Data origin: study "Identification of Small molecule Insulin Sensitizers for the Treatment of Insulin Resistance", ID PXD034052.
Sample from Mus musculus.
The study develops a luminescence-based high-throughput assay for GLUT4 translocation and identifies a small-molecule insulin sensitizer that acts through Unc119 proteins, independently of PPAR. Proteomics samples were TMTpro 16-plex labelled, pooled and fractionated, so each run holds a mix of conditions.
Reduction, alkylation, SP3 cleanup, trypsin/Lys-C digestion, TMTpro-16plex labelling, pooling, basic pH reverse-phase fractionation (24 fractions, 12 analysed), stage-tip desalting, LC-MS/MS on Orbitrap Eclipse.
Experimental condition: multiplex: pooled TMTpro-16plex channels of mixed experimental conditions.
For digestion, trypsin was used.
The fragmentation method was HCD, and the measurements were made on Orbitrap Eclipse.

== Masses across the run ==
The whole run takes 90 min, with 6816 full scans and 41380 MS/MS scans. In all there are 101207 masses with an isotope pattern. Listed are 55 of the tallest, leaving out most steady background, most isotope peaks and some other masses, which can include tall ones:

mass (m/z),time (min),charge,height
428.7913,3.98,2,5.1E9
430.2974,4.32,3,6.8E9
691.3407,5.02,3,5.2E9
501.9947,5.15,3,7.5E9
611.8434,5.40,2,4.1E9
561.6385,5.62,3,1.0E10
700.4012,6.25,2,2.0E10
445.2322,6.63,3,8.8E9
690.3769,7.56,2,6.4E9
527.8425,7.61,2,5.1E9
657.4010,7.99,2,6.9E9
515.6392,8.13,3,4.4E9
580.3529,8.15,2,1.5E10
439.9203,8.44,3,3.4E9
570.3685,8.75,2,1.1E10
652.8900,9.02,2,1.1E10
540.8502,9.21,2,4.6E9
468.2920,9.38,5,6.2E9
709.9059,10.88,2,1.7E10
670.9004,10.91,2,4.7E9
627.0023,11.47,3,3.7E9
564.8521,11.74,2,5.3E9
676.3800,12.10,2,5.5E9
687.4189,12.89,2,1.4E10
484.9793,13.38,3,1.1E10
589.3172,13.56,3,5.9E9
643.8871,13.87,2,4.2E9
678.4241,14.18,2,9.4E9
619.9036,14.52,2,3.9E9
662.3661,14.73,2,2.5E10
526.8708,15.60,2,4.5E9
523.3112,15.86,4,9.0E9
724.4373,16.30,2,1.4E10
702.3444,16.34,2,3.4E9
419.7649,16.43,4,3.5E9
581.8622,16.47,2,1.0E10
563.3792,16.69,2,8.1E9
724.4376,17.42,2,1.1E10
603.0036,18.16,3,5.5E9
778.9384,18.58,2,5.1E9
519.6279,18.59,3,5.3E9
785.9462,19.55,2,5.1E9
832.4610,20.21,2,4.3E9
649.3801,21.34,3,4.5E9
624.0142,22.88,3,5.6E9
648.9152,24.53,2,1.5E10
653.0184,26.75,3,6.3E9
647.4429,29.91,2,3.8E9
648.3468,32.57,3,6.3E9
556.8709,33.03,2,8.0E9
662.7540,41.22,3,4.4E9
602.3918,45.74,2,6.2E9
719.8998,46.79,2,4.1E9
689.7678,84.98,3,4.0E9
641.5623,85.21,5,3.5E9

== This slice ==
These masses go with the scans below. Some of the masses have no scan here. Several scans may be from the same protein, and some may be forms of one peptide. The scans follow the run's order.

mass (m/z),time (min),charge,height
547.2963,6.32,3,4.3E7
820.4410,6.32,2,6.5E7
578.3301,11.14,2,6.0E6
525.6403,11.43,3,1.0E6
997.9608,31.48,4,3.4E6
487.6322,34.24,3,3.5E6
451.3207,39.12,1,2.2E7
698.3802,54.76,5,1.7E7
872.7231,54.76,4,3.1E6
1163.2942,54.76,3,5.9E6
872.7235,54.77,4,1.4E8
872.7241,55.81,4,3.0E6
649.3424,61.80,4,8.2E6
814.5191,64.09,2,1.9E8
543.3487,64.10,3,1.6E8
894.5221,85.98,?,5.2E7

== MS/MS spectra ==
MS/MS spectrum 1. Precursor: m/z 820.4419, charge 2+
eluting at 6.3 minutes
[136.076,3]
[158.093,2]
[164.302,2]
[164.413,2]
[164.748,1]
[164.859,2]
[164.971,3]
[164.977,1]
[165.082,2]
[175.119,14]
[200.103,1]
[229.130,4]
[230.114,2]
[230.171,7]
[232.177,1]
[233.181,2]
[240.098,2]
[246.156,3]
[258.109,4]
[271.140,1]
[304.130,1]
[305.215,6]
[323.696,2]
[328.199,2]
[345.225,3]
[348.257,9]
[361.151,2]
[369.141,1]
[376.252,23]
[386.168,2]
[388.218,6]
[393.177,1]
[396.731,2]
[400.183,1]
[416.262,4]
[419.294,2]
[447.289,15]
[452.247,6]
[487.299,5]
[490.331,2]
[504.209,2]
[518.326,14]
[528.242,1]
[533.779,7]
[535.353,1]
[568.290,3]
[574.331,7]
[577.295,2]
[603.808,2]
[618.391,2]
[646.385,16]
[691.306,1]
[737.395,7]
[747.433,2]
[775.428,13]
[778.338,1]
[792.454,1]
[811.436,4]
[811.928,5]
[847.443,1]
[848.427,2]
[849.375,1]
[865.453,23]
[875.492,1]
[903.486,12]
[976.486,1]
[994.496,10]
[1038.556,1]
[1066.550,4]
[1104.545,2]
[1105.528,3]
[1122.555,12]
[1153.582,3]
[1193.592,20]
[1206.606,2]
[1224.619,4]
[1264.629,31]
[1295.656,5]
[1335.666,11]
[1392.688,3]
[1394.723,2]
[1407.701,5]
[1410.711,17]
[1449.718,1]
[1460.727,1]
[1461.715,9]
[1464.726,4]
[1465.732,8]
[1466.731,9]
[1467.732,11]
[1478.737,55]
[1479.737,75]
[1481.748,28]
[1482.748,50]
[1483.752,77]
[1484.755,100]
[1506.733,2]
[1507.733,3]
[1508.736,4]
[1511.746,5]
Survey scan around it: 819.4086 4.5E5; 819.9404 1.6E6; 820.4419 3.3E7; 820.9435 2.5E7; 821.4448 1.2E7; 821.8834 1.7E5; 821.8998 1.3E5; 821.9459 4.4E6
Marked peaks:
175.12,y1 +R
246.16,y2 +A
345.23,y3 +V
416.26,y4 +A
487.30,y5 +A
574.33,y6 +S
737.40,y7 +Y
865.45,y8 +Q
994.50,y9 +E
1122.56,y10 +Q
1193.59,y11 +A
1264.63,y12 +A
376.25,b1 +[+304.2071]-A
447.29,b2 +A
518.33,b3 +A
646.39,b4 +Q
775.43,b5 +E
903.49,b6 +Q
1066.55,b7 +Y
1153.58,b8 +S
1224.62,b9 +A
1295.66,b10 +A
1394.72,b11 +V
158.09,y1-NH3
229.13,y2-NH3
328.20,y3-NH3
847.44,y8-H2O
848.43,y8-NH3
976.49,y9-H2O
1104.55,y10-H2O
1105.53,y10-NH3
1206.61,b9-H2O
348.26,a1
419.29,a2
490.33,a3
618.39,a4
747.43,a5
875.49,a6
1038.56,a7
811.44,p-H2O++
811.93,p-NH3++
230.11,internal SAA
271.14,internal AAQ
386.17,internal QEQ
393.18,internal YSAA
400.18,internal AAQE
136.08,Y immonium
305.22,tag ion
Proposed peptides:
  [+304.2071]-AAAQEQYSAAVAR (confidence 99%)
From: Inter-alpha-trypsin inhibitor heavy chain H4 (ITIH4, Q3T052, Bos taurus), a common contaminant

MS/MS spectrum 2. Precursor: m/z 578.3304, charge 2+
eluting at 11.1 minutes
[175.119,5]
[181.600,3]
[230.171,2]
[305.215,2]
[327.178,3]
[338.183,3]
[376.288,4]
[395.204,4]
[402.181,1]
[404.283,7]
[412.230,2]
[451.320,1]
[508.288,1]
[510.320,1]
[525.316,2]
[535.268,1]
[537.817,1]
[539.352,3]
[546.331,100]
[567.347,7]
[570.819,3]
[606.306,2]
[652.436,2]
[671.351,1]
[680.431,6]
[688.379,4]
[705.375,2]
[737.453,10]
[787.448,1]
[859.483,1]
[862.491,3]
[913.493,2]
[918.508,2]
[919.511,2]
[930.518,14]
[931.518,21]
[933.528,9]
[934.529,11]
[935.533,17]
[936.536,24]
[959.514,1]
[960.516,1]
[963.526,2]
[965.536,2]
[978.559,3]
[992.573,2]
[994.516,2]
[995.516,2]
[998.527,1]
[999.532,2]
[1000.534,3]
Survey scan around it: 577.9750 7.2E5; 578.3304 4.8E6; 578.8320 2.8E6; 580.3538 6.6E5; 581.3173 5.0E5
Marked peaks:
175.12,y1 +R
404.28,b1 +[+304.2071]-V
567.35,b2 +Y
680.43,b3 +L
737.45,b4 +G
402.18,y3-NH3
412.23,y4-CH4SO
525.32,y5-CH4SO
688.38,y6-CH4SO
963.53,b6-H2O
376.29,a1
539.35,a2
652.44,a3
546.33,p-CH4SO++
305.22,tag ion
Proposed peptides:
  [+304.2071]-VYLGPM[+15.9949]R (confidence 90%)
  [+304.2071]-VYLGP[+15.9949]MR (confidence 5%)
The peaks do not settle the modification site.
From: Inter-alpha-trypsin inhibitor heavy chain H4 (ITIH4, Q3T052, Bos taurus), a common contaminant

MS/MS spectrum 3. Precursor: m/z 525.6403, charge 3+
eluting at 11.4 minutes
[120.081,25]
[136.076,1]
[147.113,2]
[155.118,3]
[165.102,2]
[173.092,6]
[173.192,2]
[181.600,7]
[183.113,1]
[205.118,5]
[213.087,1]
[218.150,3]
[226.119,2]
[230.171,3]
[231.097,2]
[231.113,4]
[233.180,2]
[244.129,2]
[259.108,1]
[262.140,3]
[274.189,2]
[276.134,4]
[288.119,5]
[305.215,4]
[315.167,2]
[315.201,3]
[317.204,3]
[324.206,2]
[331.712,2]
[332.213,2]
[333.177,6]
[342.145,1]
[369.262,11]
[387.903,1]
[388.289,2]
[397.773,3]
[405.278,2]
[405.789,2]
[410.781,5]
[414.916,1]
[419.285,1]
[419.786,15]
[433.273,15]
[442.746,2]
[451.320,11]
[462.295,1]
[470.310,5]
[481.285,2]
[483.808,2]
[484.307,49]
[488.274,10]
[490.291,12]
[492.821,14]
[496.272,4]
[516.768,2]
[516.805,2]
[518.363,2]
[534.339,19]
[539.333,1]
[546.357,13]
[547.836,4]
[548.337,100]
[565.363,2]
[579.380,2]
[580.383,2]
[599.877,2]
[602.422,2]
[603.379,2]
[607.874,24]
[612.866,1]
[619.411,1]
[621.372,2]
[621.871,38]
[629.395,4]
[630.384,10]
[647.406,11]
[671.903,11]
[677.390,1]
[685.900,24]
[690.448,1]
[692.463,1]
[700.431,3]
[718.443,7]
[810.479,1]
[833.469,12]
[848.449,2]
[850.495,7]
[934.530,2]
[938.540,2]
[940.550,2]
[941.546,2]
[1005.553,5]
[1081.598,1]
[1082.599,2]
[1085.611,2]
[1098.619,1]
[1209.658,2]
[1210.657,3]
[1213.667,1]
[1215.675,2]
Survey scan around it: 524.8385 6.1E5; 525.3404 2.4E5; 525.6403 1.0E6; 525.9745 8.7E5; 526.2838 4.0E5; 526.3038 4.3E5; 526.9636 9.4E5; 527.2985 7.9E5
Marked peaks:
205.12,y2 +VS
333.18,y3 +Q
369.26,b1++ +[+304.2071]-K[+304.2071]
419.79,b2++ +T
484.31,b3++ +E
548.34,b4++ +Q
621.87,b5++ +F
685.90,b6++ +Q
315.17,y3-H2O
410.78,b2-H2O++
539.33,b4-H2O++
612.87,b5-H2O++
677.39,b6-NH3++
213.09,internal TE-H2O
231.10,internal TE
276.13,internal QF
120.08,F immonium
305.22,tag ion
Proposed peptides:
  [+304.2071]-K[+304.2071]TEQFQVS (confidence 98%)
From: Inter-alpha-trypsin inhibitor heavy chain H4 (ITIH4, Q3T052, Bos taurus), a common contaminant

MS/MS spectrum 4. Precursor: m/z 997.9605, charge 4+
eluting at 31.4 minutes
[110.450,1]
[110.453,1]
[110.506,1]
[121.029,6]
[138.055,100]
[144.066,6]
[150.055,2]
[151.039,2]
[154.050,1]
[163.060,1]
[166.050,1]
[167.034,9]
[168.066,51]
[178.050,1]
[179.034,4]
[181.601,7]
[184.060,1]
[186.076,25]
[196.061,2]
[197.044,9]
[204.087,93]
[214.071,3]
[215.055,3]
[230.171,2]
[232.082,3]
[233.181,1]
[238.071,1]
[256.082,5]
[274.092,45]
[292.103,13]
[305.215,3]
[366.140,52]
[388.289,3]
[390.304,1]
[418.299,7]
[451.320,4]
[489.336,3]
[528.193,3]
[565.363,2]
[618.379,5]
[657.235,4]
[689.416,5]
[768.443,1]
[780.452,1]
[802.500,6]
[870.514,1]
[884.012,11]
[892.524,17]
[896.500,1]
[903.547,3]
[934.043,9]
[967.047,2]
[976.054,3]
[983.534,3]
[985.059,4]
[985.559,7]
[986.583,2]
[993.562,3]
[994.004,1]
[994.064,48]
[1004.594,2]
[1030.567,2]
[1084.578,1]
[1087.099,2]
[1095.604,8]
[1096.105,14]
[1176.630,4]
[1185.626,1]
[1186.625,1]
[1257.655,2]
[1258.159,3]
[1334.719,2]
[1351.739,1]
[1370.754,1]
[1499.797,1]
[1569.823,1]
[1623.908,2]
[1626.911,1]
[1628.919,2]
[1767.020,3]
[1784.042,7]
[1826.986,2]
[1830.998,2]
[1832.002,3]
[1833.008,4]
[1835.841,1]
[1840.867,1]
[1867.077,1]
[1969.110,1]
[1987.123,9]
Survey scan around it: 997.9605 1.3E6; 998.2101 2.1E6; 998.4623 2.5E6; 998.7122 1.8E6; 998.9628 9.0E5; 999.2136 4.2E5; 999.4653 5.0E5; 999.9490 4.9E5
Marked peaks:
451.32,y1 +K[+304.2071]
565.36,y2 +N
780.45,y4 +SQ
418.30,b1 +[+304.2071]-L
489.34,b2 +A
618.38,b3 +E
689.42,b4 +A
802.50,b5 +L
903.55,b6 +T
1004.59,b7 +T
986.58,b7-H2O
390.30,a1
138.06,HexNAc fragment
144.07,HexNAc fragment
168.07,HexNAc-2H2O
186.08,HexNAc-H2O
204.09,HexNAc
274.09,NeuAc-H2O
292.10,NeuAc
366.14,HexHexNAc
528.19,Hex2HexNAc
657.24,HexHexNAcNeuAc
892.52,Y0++
994.06,Y1++
1095.60,Y2++
1176.63,Y3++
1257.66,Y4++
1784.04,Y0
1987.12,Y1
305.22,tag ion
1096.11,Y2++ isotope
1258.16,Y4++ isotope
Proposed peptides:
  [+304.2071]-LAEALTTSQN[+2204.7724]K[+304.2071] (confidence 90%)
From: Inter-alpha-trypsin inhibitor heavy chain H4 (ITIH4, Q3T052, Bos taurus), a common contaminant

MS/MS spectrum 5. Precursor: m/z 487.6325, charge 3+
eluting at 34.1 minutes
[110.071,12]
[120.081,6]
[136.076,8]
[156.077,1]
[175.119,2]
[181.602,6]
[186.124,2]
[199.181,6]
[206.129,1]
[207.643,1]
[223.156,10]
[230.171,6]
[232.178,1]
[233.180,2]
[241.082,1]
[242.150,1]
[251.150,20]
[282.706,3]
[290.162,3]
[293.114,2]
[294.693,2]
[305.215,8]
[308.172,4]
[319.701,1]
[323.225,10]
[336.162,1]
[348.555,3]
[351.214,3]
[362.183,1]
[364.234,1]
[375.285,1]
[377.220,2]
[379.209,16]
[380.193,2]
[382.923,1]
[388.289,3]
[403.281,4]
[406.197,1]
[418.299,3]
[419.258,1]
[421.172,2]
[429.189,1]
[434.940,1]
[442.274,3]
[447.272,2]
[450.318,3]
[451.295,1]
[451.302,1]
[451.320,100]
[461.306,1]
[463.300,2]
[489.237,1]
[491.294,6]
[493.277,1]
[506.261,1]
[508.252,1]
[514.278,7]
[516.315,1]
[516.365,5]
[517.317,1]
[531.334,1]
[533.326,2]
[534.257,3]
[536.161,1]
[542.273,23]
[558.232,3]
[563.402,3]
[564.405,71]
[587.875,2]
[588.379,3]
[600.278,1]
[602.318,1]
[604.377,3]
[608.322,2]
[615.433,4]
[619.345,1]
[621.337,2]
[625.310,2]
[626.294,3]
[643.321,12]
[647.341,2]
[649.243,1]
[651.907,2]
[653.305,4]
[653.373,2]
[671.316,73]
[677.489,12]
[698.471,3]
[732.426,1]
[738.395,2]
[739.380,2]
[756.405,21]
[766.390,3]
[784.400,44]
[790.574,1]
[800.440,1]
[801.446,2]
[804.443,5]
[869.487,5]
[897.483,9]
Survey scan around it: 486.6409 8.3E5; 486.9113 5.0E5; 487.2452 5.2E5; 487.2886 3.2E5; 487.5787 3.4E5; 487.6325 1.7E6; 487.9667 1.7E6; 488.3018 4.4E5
Marked peaks:
451.32,y1 +K[+304.2071]
564.41,y2 +L
282.71,y2++
677.49,y3 +L
790.57,y4 +L
251.15,b2 +HL
308.17,b3 +G
379.21,b4 +A
542.27,b5 +Y
671.32,b6 +E
336.16,b6++
784.40,b7 +L
897.48,b8 +L
451.30,y5-H2O++
533.33,y6-NH3++
290.16,b3-H2O
653.31,b6-H2O
766.39,b7-H2O
223.16,a2
351.21,a4
514.28,a5
643.32,a6
756.41,a7
869.49,a8
242.15,internal LGA
293.11,internal YE
406.20,internal YEL
421.17,internal GAYE
110.07,H immonium
136.08,Y immonium
305.22,tag ion
Proposed peptides:
  HLGAYELLLK[+304.2071] (confidence 99%)
From: Inter-alpha-trypsin inhibitor heavy chain H4 (ITIH4, Q3T052, Bos taurus), a common contaminant

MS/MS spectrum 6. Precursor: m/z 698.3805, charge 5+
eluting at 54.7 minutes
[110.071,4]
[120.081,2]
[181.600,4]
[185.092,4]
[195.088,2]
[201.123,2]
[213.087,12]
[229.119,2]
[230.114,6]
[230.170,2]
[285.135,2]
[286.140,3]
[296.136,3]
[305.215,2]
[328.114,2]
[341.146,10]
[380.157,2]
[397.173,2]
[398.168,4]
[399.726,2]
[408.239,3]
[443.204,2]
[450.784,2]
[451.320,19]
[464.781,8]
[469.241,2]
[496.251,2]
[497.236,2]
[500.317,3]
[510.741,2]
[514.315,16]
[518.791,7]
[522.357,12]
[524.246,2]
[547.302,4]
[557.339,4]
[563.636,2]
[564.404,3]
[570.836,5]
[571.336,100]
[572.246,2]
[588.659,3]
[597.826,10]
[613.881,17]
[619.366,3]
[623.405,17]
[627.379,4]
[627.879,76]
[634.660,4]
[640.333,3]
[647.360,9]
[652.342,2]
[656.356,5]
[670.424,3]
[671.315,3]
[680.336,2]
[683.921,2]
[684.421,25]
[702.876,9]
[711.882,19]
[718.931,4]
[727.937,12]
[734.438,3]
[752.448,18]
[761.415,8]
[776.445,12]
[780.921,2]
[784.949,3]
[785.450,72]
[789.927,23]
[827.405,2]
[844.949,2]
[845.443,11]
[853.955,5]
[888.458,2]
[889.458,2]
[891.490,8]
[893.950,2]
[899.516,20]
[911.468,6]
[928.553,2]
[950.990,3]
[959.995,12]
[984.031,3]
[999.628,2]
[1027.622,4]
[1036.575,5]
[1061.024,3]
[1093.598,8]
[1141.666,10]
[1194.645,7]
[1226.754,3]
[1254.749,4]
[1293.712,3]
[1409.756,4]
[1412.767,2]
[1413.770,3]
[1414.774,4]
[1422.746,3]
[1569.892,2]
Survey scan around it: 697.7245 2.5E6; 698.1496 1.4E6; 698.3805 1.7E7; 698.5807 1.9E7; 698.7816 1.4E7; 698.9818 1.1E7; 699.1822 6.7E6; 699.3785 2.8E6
Marked peaks:
451.32,y1 +K[+304.2071]
522.36,y2 +A
623.41,y3 +T
752.45,y4 +E
899.52,y5 +F
1036.58,y6 +H
518.79,y6++
1093.60,y7 +G
547.30,y7++
1194.65,y8 +T
597.83,y8++
1293.71,y9 +V
647.36,y9++
1422.75,y10 +E
711.88,y10++
761.42,y11++ +V
789.93,y12++ +G
853.96,y13++ +Q
911.47,y14++ +D
960.00,y15++ +P
640.33,y15+++
1061.02,y17++ +SD
408.24,b4++
928.55,b5 +L
464.78,b5++
1027.62,b6 +V
514.32,b6++
1141.67,b7 +N
571.34,b7++
1254.75,b8 +L
627.88,b8++
684.42,b9++ +L
727.94,b10++ +S
1569.89,b11 +D
785.45,b11++
891.49,b13++ +PD
984.03,b15++ +QG
734.44,y4-H2O
702.88,y10-H2O++
780.92,y12-H2O++
844.95,y13-H2O++
845.44,y13-NH3++
950.99,y15-H2O++
399.73,b4-NH3++
619.37,b8-NH3++
718.93,b10-H2O++
776.45,b11-H2O++
999.63,a6
1226.75,a8
185.09,internal DP-CO
195.09,internal GH
201.12,internal LS
213.09,internal DP
229.12,internal VE
285.14,internal HF
286.14,internal GVE
296.14,internal TGH
328.11,internal DPD
341.15,internal PDQ
398.17,internal PDQG
443.20,internal TGHF
497.24,internal PDQGV
110.07,H immonium
120.08,F immonium
305.22,tag ion
Proposed peptides:
  [+304.2071]-RPQELVNLLSDPDQGVEVTGHFETAK[+304.2071] (confidence 99%)
From: Inter-alpha-trypsin inhibitor heavy chain H4 (ITIH4, Q3T052, Bos taurus), a common contaminant

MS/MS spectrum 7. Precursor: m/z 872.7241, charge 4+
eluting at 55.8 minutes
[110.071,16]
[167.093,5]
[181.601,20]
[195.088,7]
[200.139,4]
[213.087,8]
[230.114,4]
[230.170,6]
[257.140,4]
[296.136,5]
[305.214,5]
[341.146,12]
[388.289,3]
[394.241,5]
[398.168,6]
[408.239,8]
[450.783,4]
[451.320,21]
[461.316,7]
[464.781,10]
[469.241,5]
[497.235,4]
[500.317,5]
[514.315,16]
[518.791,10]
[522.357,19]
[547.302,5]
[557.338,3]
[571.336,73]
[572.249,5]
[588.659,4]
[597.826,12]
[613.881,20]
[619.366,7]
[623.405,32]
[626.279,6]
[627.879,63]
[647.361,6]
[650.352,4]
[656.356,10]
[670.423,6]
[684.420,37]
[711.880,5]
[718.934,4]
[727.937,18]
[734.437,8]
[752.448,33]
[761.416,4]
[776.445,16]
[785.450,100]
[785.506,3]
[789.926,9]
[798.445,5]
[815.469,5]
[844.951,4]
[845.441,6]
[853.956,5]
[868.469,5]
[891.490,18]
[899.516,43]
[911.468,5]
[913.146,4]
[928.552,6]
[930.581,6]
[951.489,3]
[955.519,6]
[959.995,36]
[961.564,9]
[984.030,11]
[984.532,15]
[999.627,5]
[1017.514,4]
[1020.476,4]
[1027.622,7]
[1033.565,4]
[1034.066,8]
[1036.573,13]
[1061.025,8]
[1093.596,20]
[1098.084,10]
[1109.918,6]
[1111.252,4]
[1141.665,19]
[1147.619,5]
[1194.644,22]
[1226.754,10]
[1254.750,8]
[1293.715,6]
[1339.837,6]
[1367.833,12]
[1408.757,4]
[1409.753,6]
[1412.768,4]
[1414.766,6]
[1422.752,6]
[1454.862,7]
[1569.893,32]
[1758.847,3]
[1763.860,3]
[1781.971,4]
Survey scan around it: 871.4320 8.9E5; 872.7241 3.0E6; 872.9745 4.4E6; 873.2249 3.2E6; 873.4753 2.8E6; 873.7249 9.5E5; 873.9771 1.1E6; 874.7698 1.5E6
Same neutral mass as scan 6, at another charge. Shared peaks include that scan's y10, y10++, y11++, y12++, y13++, y14++, y15++ and y17++.
Marked peaks:
451.32,y1 +K[+304.2071]
522.36,y2 +A
623.41,y3 +T
752.45,y4 +E
899.52,y5 +F
1036.57,y6 +H
518.79,y6++
1093.60,y7 +G
547.30,y7++
1194.64,y8 +T
597.83,y8++
1293.72,y9 +V
647.36,y9++
1422.75,y10 +E
711.88,y10++
761.42,y11++ +V
789.93,y12++ +G
853.96,y13++ +Q
911.47,y14++ +D
960.00,y15++ +P
1017.51,y16++ +D
1061.03,y17++ +S
461.32,b1 +[+304.2071]-R
815.47,b4 +PQE
408.24,b4++
928.55,b5 +L
464.78,b5++
1027.62,b6 +V
514.32,b6++
1141.67,b7 +N
571.34,b7++
1254.75,b8 +L
627.88,b8++
1367.83,b9 +L
684.42,b9++
1454.86,b10 +S
727.94,b10++
1569.89,b11 +D
785.45,b11++
1781.97,b13 +PD
891.49,b13++
955.52,b14++ +Q
984.03,b15++ +G
1033.57,b16++ +V
1098.08,b17++ +E
1147.62,b18++ +V
734.44,y4-H2O
844.95,y13-H2O++
845.44,y13-NH3++
951.49,y15-NH3++
798.45,b4-NH3
619.37,b8-NH3++
718.93,b10-H2O++
776.45,b11-H2O++
999.63,a6
1226.75,a8
1339.84,a9
868.47,p-NH3++++
167.09,internal GH-CO
195.09,internal GH
213.09,internal DP
296.14,internal TGH
341.15,internal PDQ
398.17,internal PDQG
497.24,internal PDQGV
626.28,internal PDQGVE
110.07,H immonium
305.21,tag ion
984.53,b15++ isotope
1034.07,b16++ isotope
Proposed peptides:
  [+304.2071]-RPQELVNLLSDPDQGVEVTGHFETAK[+304.2071] (confidence 99%)
From: Inter-alpha-trypsin inhibitor heavy chain H4 (ITIH4, Q3T052, Bos taurus), a common contaminant

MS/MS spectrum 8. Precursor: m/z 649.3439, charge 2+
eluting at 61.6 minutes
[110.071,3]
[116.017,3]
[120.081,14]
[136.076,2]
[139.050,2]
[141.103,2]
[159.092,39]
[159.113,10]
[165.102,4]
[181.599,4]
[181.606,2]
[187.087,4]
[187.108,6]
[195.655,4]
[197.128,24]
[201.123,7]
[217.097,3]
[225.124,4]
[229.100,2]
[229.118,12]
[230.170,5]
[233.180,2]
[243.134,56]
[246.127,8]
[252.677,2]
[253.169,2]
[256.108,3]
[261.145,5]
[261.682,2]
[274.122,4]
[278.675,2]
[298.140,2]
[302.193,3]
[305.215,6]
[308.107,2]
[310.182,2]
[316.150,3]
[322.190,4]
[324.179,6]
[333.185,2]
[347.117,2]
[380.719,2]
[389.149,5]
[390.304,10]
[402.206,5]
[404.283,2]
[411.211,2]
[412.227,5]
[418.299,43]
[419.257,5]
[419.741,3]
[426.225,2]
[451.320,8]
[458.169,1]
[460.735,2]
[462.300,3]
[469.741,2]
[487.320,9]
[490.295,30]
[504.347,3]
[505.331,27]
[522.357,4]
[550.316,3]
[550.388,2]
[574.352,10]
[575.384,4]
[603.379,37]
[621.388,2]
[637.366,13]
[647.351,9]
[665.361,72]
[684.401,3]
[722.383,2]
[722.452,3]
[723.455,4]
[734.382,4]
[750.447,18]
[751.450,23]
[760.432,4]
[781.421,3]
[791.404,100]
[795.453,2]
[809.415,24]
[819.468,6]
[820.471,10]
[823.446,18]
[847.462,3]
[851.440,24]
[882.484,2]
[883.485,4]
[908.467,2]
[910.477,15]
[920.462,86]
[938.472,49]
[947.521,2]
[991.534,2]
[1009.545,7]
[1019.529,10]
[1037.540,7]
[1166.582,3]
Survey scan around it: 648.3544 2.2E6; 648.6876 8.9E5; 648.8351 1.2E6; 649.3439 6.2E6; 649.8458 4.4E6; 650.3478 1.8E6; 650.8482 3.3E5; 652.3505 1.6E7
Marked peaks:
261.15,y2 +EL
418.30,b1 +[+304.2071]-I
505.33,b2 +S
665.36,b3 +C[+57.0215]
851.44,b4 +W
938.47,b5 +S
1037.54,b6 +V
1166.58,b7 +E
243.13,y2-H2O
487.32,b2-H2O
647.35,b3-H2O
920.46,b5-H2O
1019.53,b6-H2O
390.30,a1
637.37,a3
823.45,a4
910.48,a5
1009.55,a6
159.11,internal SV-CO
187.11,internal SV
201.12,internal VE-CO
229.12,internal VE
298.14,internal SVE-H2O
316.15,internal SVE
347.12,internal C[+57.0215]W
159.09,W immonium
305.22,tag ion
Proposed peptides:
  [+304.2071]-ISC[+57.0215]WSVEL (confidence 99%)
From: Inter-alpha-trypsin inhibitor heavy chain H4 (ITIH4, Q3T052, Bos taurus), a common contaminant

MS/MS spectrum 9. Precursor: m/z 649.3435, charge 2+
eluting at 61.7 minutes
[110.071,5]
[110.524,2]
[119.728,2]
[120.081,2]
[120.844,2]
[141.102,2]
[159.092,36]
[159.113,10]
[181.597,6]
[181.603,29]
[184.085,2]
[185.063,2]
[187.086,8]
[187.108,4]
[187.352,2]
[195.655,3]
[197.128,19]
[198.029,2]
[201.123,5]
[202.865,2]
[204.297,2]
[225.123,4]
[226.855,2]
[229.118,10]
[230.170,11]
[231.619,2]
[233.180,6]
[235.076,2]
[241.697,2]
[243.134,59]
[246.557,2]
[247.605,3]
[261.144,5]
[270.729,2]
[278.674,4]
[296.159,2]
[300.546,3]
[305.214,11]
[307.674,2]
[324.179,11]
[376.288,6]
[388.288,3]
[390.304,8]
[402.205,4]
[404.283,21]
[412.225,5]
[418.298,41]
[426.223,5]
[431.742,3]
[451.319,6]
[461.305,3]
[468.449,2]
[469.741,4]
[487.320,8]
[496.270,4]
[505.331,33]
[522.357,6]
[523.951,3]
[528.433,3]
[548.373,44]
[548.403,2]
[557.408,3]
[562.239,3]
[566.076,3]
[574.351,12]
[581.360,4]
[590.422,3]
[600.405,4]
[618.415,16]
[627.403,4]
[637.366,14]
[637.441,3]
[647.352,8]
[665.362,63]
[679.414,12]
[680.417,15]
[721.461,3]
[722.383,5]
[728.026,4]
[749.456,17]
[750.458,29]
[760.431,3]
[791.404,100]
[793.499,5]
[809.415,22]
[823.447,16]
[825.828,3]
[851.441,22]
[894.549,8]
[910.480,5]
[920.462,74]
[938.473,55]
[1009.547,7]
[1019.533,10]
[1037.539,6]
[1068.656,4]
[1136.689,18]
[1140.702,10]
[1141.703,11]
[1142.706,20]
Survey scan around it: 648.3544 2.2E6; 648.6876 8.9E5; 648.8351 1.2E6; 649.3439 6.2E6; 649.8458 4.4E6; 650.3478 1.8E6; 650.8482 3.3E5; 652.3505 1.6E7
The same precursor as scan 8 and at about the same time. The peaks in common include that scan's b1, b2, b3, b4, b5, b6 and y2.
Marked peaks:
261.14,y2 +EL
418.30,b1 +[+304.2071]-I
505.33,b2 +S
665.36,b3 +C[+57.0215]
851.44,b4 +W
938.47,b5 +S
1037.54,b6 +V
243.13,y2-H2O
487.32,b2-H2O
647.35,b3-H2O
920.46,b5-H2O
1019.53,b6-H2O
390.30,a1
637.37,a3
823.45,a4
910.48,a5
1009.55,a6
159.09,W immonium
305.21,tag ion
Proposed peptides:
  [+304.2071]-ISC[+57.0215]WSVEL (confidence 98%)
From: Inter-alpha-trypsin inhibitor heavy chain H4 (ITIH4, Q3T052, Bos taurus), a common contaminant

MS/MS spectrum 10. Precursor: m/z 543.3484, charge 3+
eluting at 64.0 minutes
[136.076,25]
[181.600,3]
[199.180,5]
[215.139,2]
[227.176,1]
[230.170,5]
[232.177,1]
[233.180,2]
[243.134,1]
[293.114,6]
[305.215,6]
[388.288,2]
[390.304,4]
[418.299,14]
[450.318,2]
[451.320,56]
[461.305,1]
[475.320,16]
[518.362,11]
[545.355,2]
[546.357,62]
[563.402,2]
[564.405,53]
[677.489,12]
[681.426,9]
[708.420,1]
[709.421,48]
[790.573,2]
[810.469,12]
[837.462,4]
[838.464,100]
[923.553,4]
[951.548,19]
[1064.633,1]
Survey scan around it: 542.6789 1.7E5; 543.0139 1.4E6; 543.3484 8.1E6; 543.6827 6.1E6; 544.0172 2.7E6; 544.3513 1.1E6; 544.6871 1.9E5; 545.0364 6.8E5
Relative to scan 5, this peptide measures about 167.15 Da heavier. Shared peaks include that scan's y1, y2, y3 and y4. Moved by the same mass: scan 5's b2 to 418.30 (b1 here), b3 to 475.32 (b2 here), b4 to 546.36 (b3 here), b5 to 709.42 (b4 here), b6 to 838.46 (b5 here).
Marked peaks:
451.32,y1 +K[+304.2071]
564.41,y2 +L
677.49,y3 +L
790.57,y4 +L
418.30,b1 +[+304.2071]-L
475.32,b2 +G
546.36,b3 +A
709.42,b4 +Y
838.46,b5 +E
951.55,b6 +L
1064.63,b7 +L
390.30,a1
518.36,a3
681.43,a4
810.47,a5
923.55,a6
199.18,internal LL-CO
215.14,internal EL-CO
227.18,internal LL
243.13,internal EL
293.11,internal YE
136.08,Y immonium
305.22,tag ion
Proposed peptides:
  [+304.2071]-LGAYELLLK[+304.2071] (confidence 99%)
From: Inter-alpha-trypsin inhibitor heavy chain H4 (ITIH4, Q3T052, Bos taurus), a common contaminant

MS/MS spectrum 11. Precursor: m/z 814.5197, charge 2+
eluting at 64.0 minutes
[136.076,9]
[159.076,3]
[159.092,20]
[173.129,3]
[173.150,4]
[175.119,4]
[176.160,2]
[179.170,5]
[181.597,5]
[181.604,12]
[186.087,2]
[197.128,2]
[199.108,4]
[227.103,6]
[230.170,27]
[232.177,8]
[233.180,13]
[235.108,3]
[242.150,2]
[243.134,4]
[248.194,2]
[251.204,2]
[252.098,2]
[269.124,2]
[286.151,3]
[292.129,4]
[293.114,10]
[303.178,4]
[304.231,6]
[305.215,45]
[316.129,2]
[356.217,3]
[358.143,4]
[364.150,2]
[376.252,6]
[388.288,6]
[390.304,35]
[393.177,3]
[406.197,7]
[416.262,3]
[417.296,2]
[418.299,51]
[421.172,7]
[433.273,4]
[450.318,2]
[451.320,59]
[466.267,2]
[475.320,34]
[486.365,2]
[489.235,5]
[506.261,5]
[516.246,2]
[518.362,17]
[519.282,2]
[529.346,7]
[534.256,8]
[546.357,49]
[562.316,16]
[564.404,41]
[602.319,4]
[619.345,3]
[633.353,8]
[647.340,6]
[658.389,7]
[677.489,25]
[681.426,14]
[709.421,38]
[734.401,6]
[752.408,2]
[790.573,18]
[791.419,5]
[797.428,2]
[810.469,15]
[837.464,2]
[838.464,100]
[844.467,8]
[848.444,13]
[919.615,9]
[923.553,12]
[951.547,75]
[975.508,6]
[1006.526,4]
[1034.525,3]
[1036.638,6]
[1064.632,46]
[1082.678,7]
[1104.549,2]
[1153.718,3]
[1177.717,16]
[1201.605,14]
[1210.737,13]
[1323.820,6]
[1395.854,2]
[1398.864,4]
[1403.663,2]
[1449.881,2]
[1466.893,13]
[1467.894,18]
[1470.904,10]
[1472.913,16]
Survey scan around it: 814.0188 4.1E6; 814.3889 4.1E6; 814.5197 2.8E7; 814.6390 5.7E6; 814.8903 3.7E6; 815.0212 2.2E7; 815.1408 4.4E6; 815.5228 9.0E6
The same neutral mass as scan 10, at another charge and at about the same time. The peaks in common include scan 10's b4, b5, b6, b7, y1, y2, y3 and y4.
Marked peaks:
451.32,y1 +K[+304.2071]
564.40,y2 +L
677.49,y3 +L
790.57,y4 +L
919.62,y5 +E
1082.68,y6 +Y
1153.72,y7 +A
1210.74,y8 +G
418.30,b1 +[+304.2071]-L
475.32,b2 +G
546.36,b3 +A
709.42,b4 +Y
838.46,b5 +E
951.55,b6 +L
1064.63,b7 +L
1177.72,b8 +L
390.30,a1
518.36,a3
681.43,a4
810.47,a5
923.55,a6
1036.64,a7
235.11,internal AY
243.13,internal EL
292.13,internal GAY
293.11,internal YE
356.22,internal ELL
364.15,internal AYE
406.20,internal YEL
421.17,internal GAYE
519.28,internal YELL
136.08,Y immonium
305.22,tag ion
Proposed peptides:
  [+304.2071]-LGAYELLLK[+304.2071] (confidence 99%)
From: Inter-alpha-trypsin inhibitor heavy chain H4 (ITIH4, Q3T052, Bos taurus), a common contaminant

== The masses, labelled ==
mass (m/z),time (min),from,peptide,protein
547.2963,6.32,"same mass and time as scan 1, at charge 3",[+304.2071]-AAAQEQYSAAVAR,"ITIH4 of Bos taurus, a contaminant"
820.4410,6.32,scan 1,[+304.2071]-AAAQEQYSAAVAR,"ITIH4 of Bos taurus, a contaminant"
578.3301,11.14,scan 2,[+304.2071]-VYLGPM[+15.9949]R (site uncertain),"ITIH4 of Bos taurus, a contaminant"
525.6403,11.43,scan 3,[+304.2071]-K[+304.2071]TEQFQVS,"ITIH4 of Bos taurus, a contaminant"
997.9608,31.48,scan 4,[+304.2071]-LAEALTTSQN[+2204.7724]K[+304.2071],"ITIH4 of Bos taurus, a contaminant"
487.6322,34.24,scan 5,HLGAYELLLK[+304.2071],"ITIH4 of Bos taurus, a contaminant"
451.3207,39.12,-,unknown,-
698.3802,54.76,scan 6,[+304.2071]-RPQELVNLLSDPDQGVEVTGHFETAK[+304.2071],"ITIH4 of Bos taurus, a contaminant"
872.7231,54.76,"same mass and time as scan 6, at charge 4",[+304.2071]-RPQELVNLLSDPDQGVEVTGHFETAK[+304.2071],"ITIH4 of Bos taurus, a contaminant"
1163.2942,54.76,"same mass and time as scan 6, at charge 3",[+304.2071]-RPQELVNLLSDPDQGVEVTGHFETAK[+304.2071],"ITIH4 of Bos taurus, a contaminant"
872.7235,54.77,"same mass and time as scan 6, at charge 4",[+304.2071]-RPQELVNLLSDPDQGVEVTGHFETAK[+304.2071],"ITIH4 of Bos taurus, a contaminant"
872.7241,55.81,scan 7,[+304.2071]-RPQELVNLLSDPDQGVEVTGHFETAK[+304.2071],"ITIH4 of Bos taurus, a contaminant"
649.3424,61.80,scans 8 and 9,[+304.2071]-ISC[+57.0215]WSVEL,"ITIH4 of Bos taurus, a contaminant"
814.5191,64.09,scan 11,[+304.2071]-LGAYELLLK[+304.2071],"ITIH4 of Bos taurus, a contaminant"
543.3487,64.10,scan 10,[+304.2071]-LGAYELLLK[+304.2071],"ITIH4 of Bos taurus, a contaminant"
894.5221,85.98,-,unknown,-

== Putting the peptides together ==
- Scans 1, 2, 3, 4, 5, 6, 7, 8, 9, 10 and 11: 8 peptides of Inter-alpha-trypsin inhibitor heavy chain H4 (ITIH4, Q3T052, Bos taurus), a common contaminant. These scans cover residues 100-112, 125-132, 154-163, 199-209, 619-625, 738-763 and 909-916 of its 916 residues.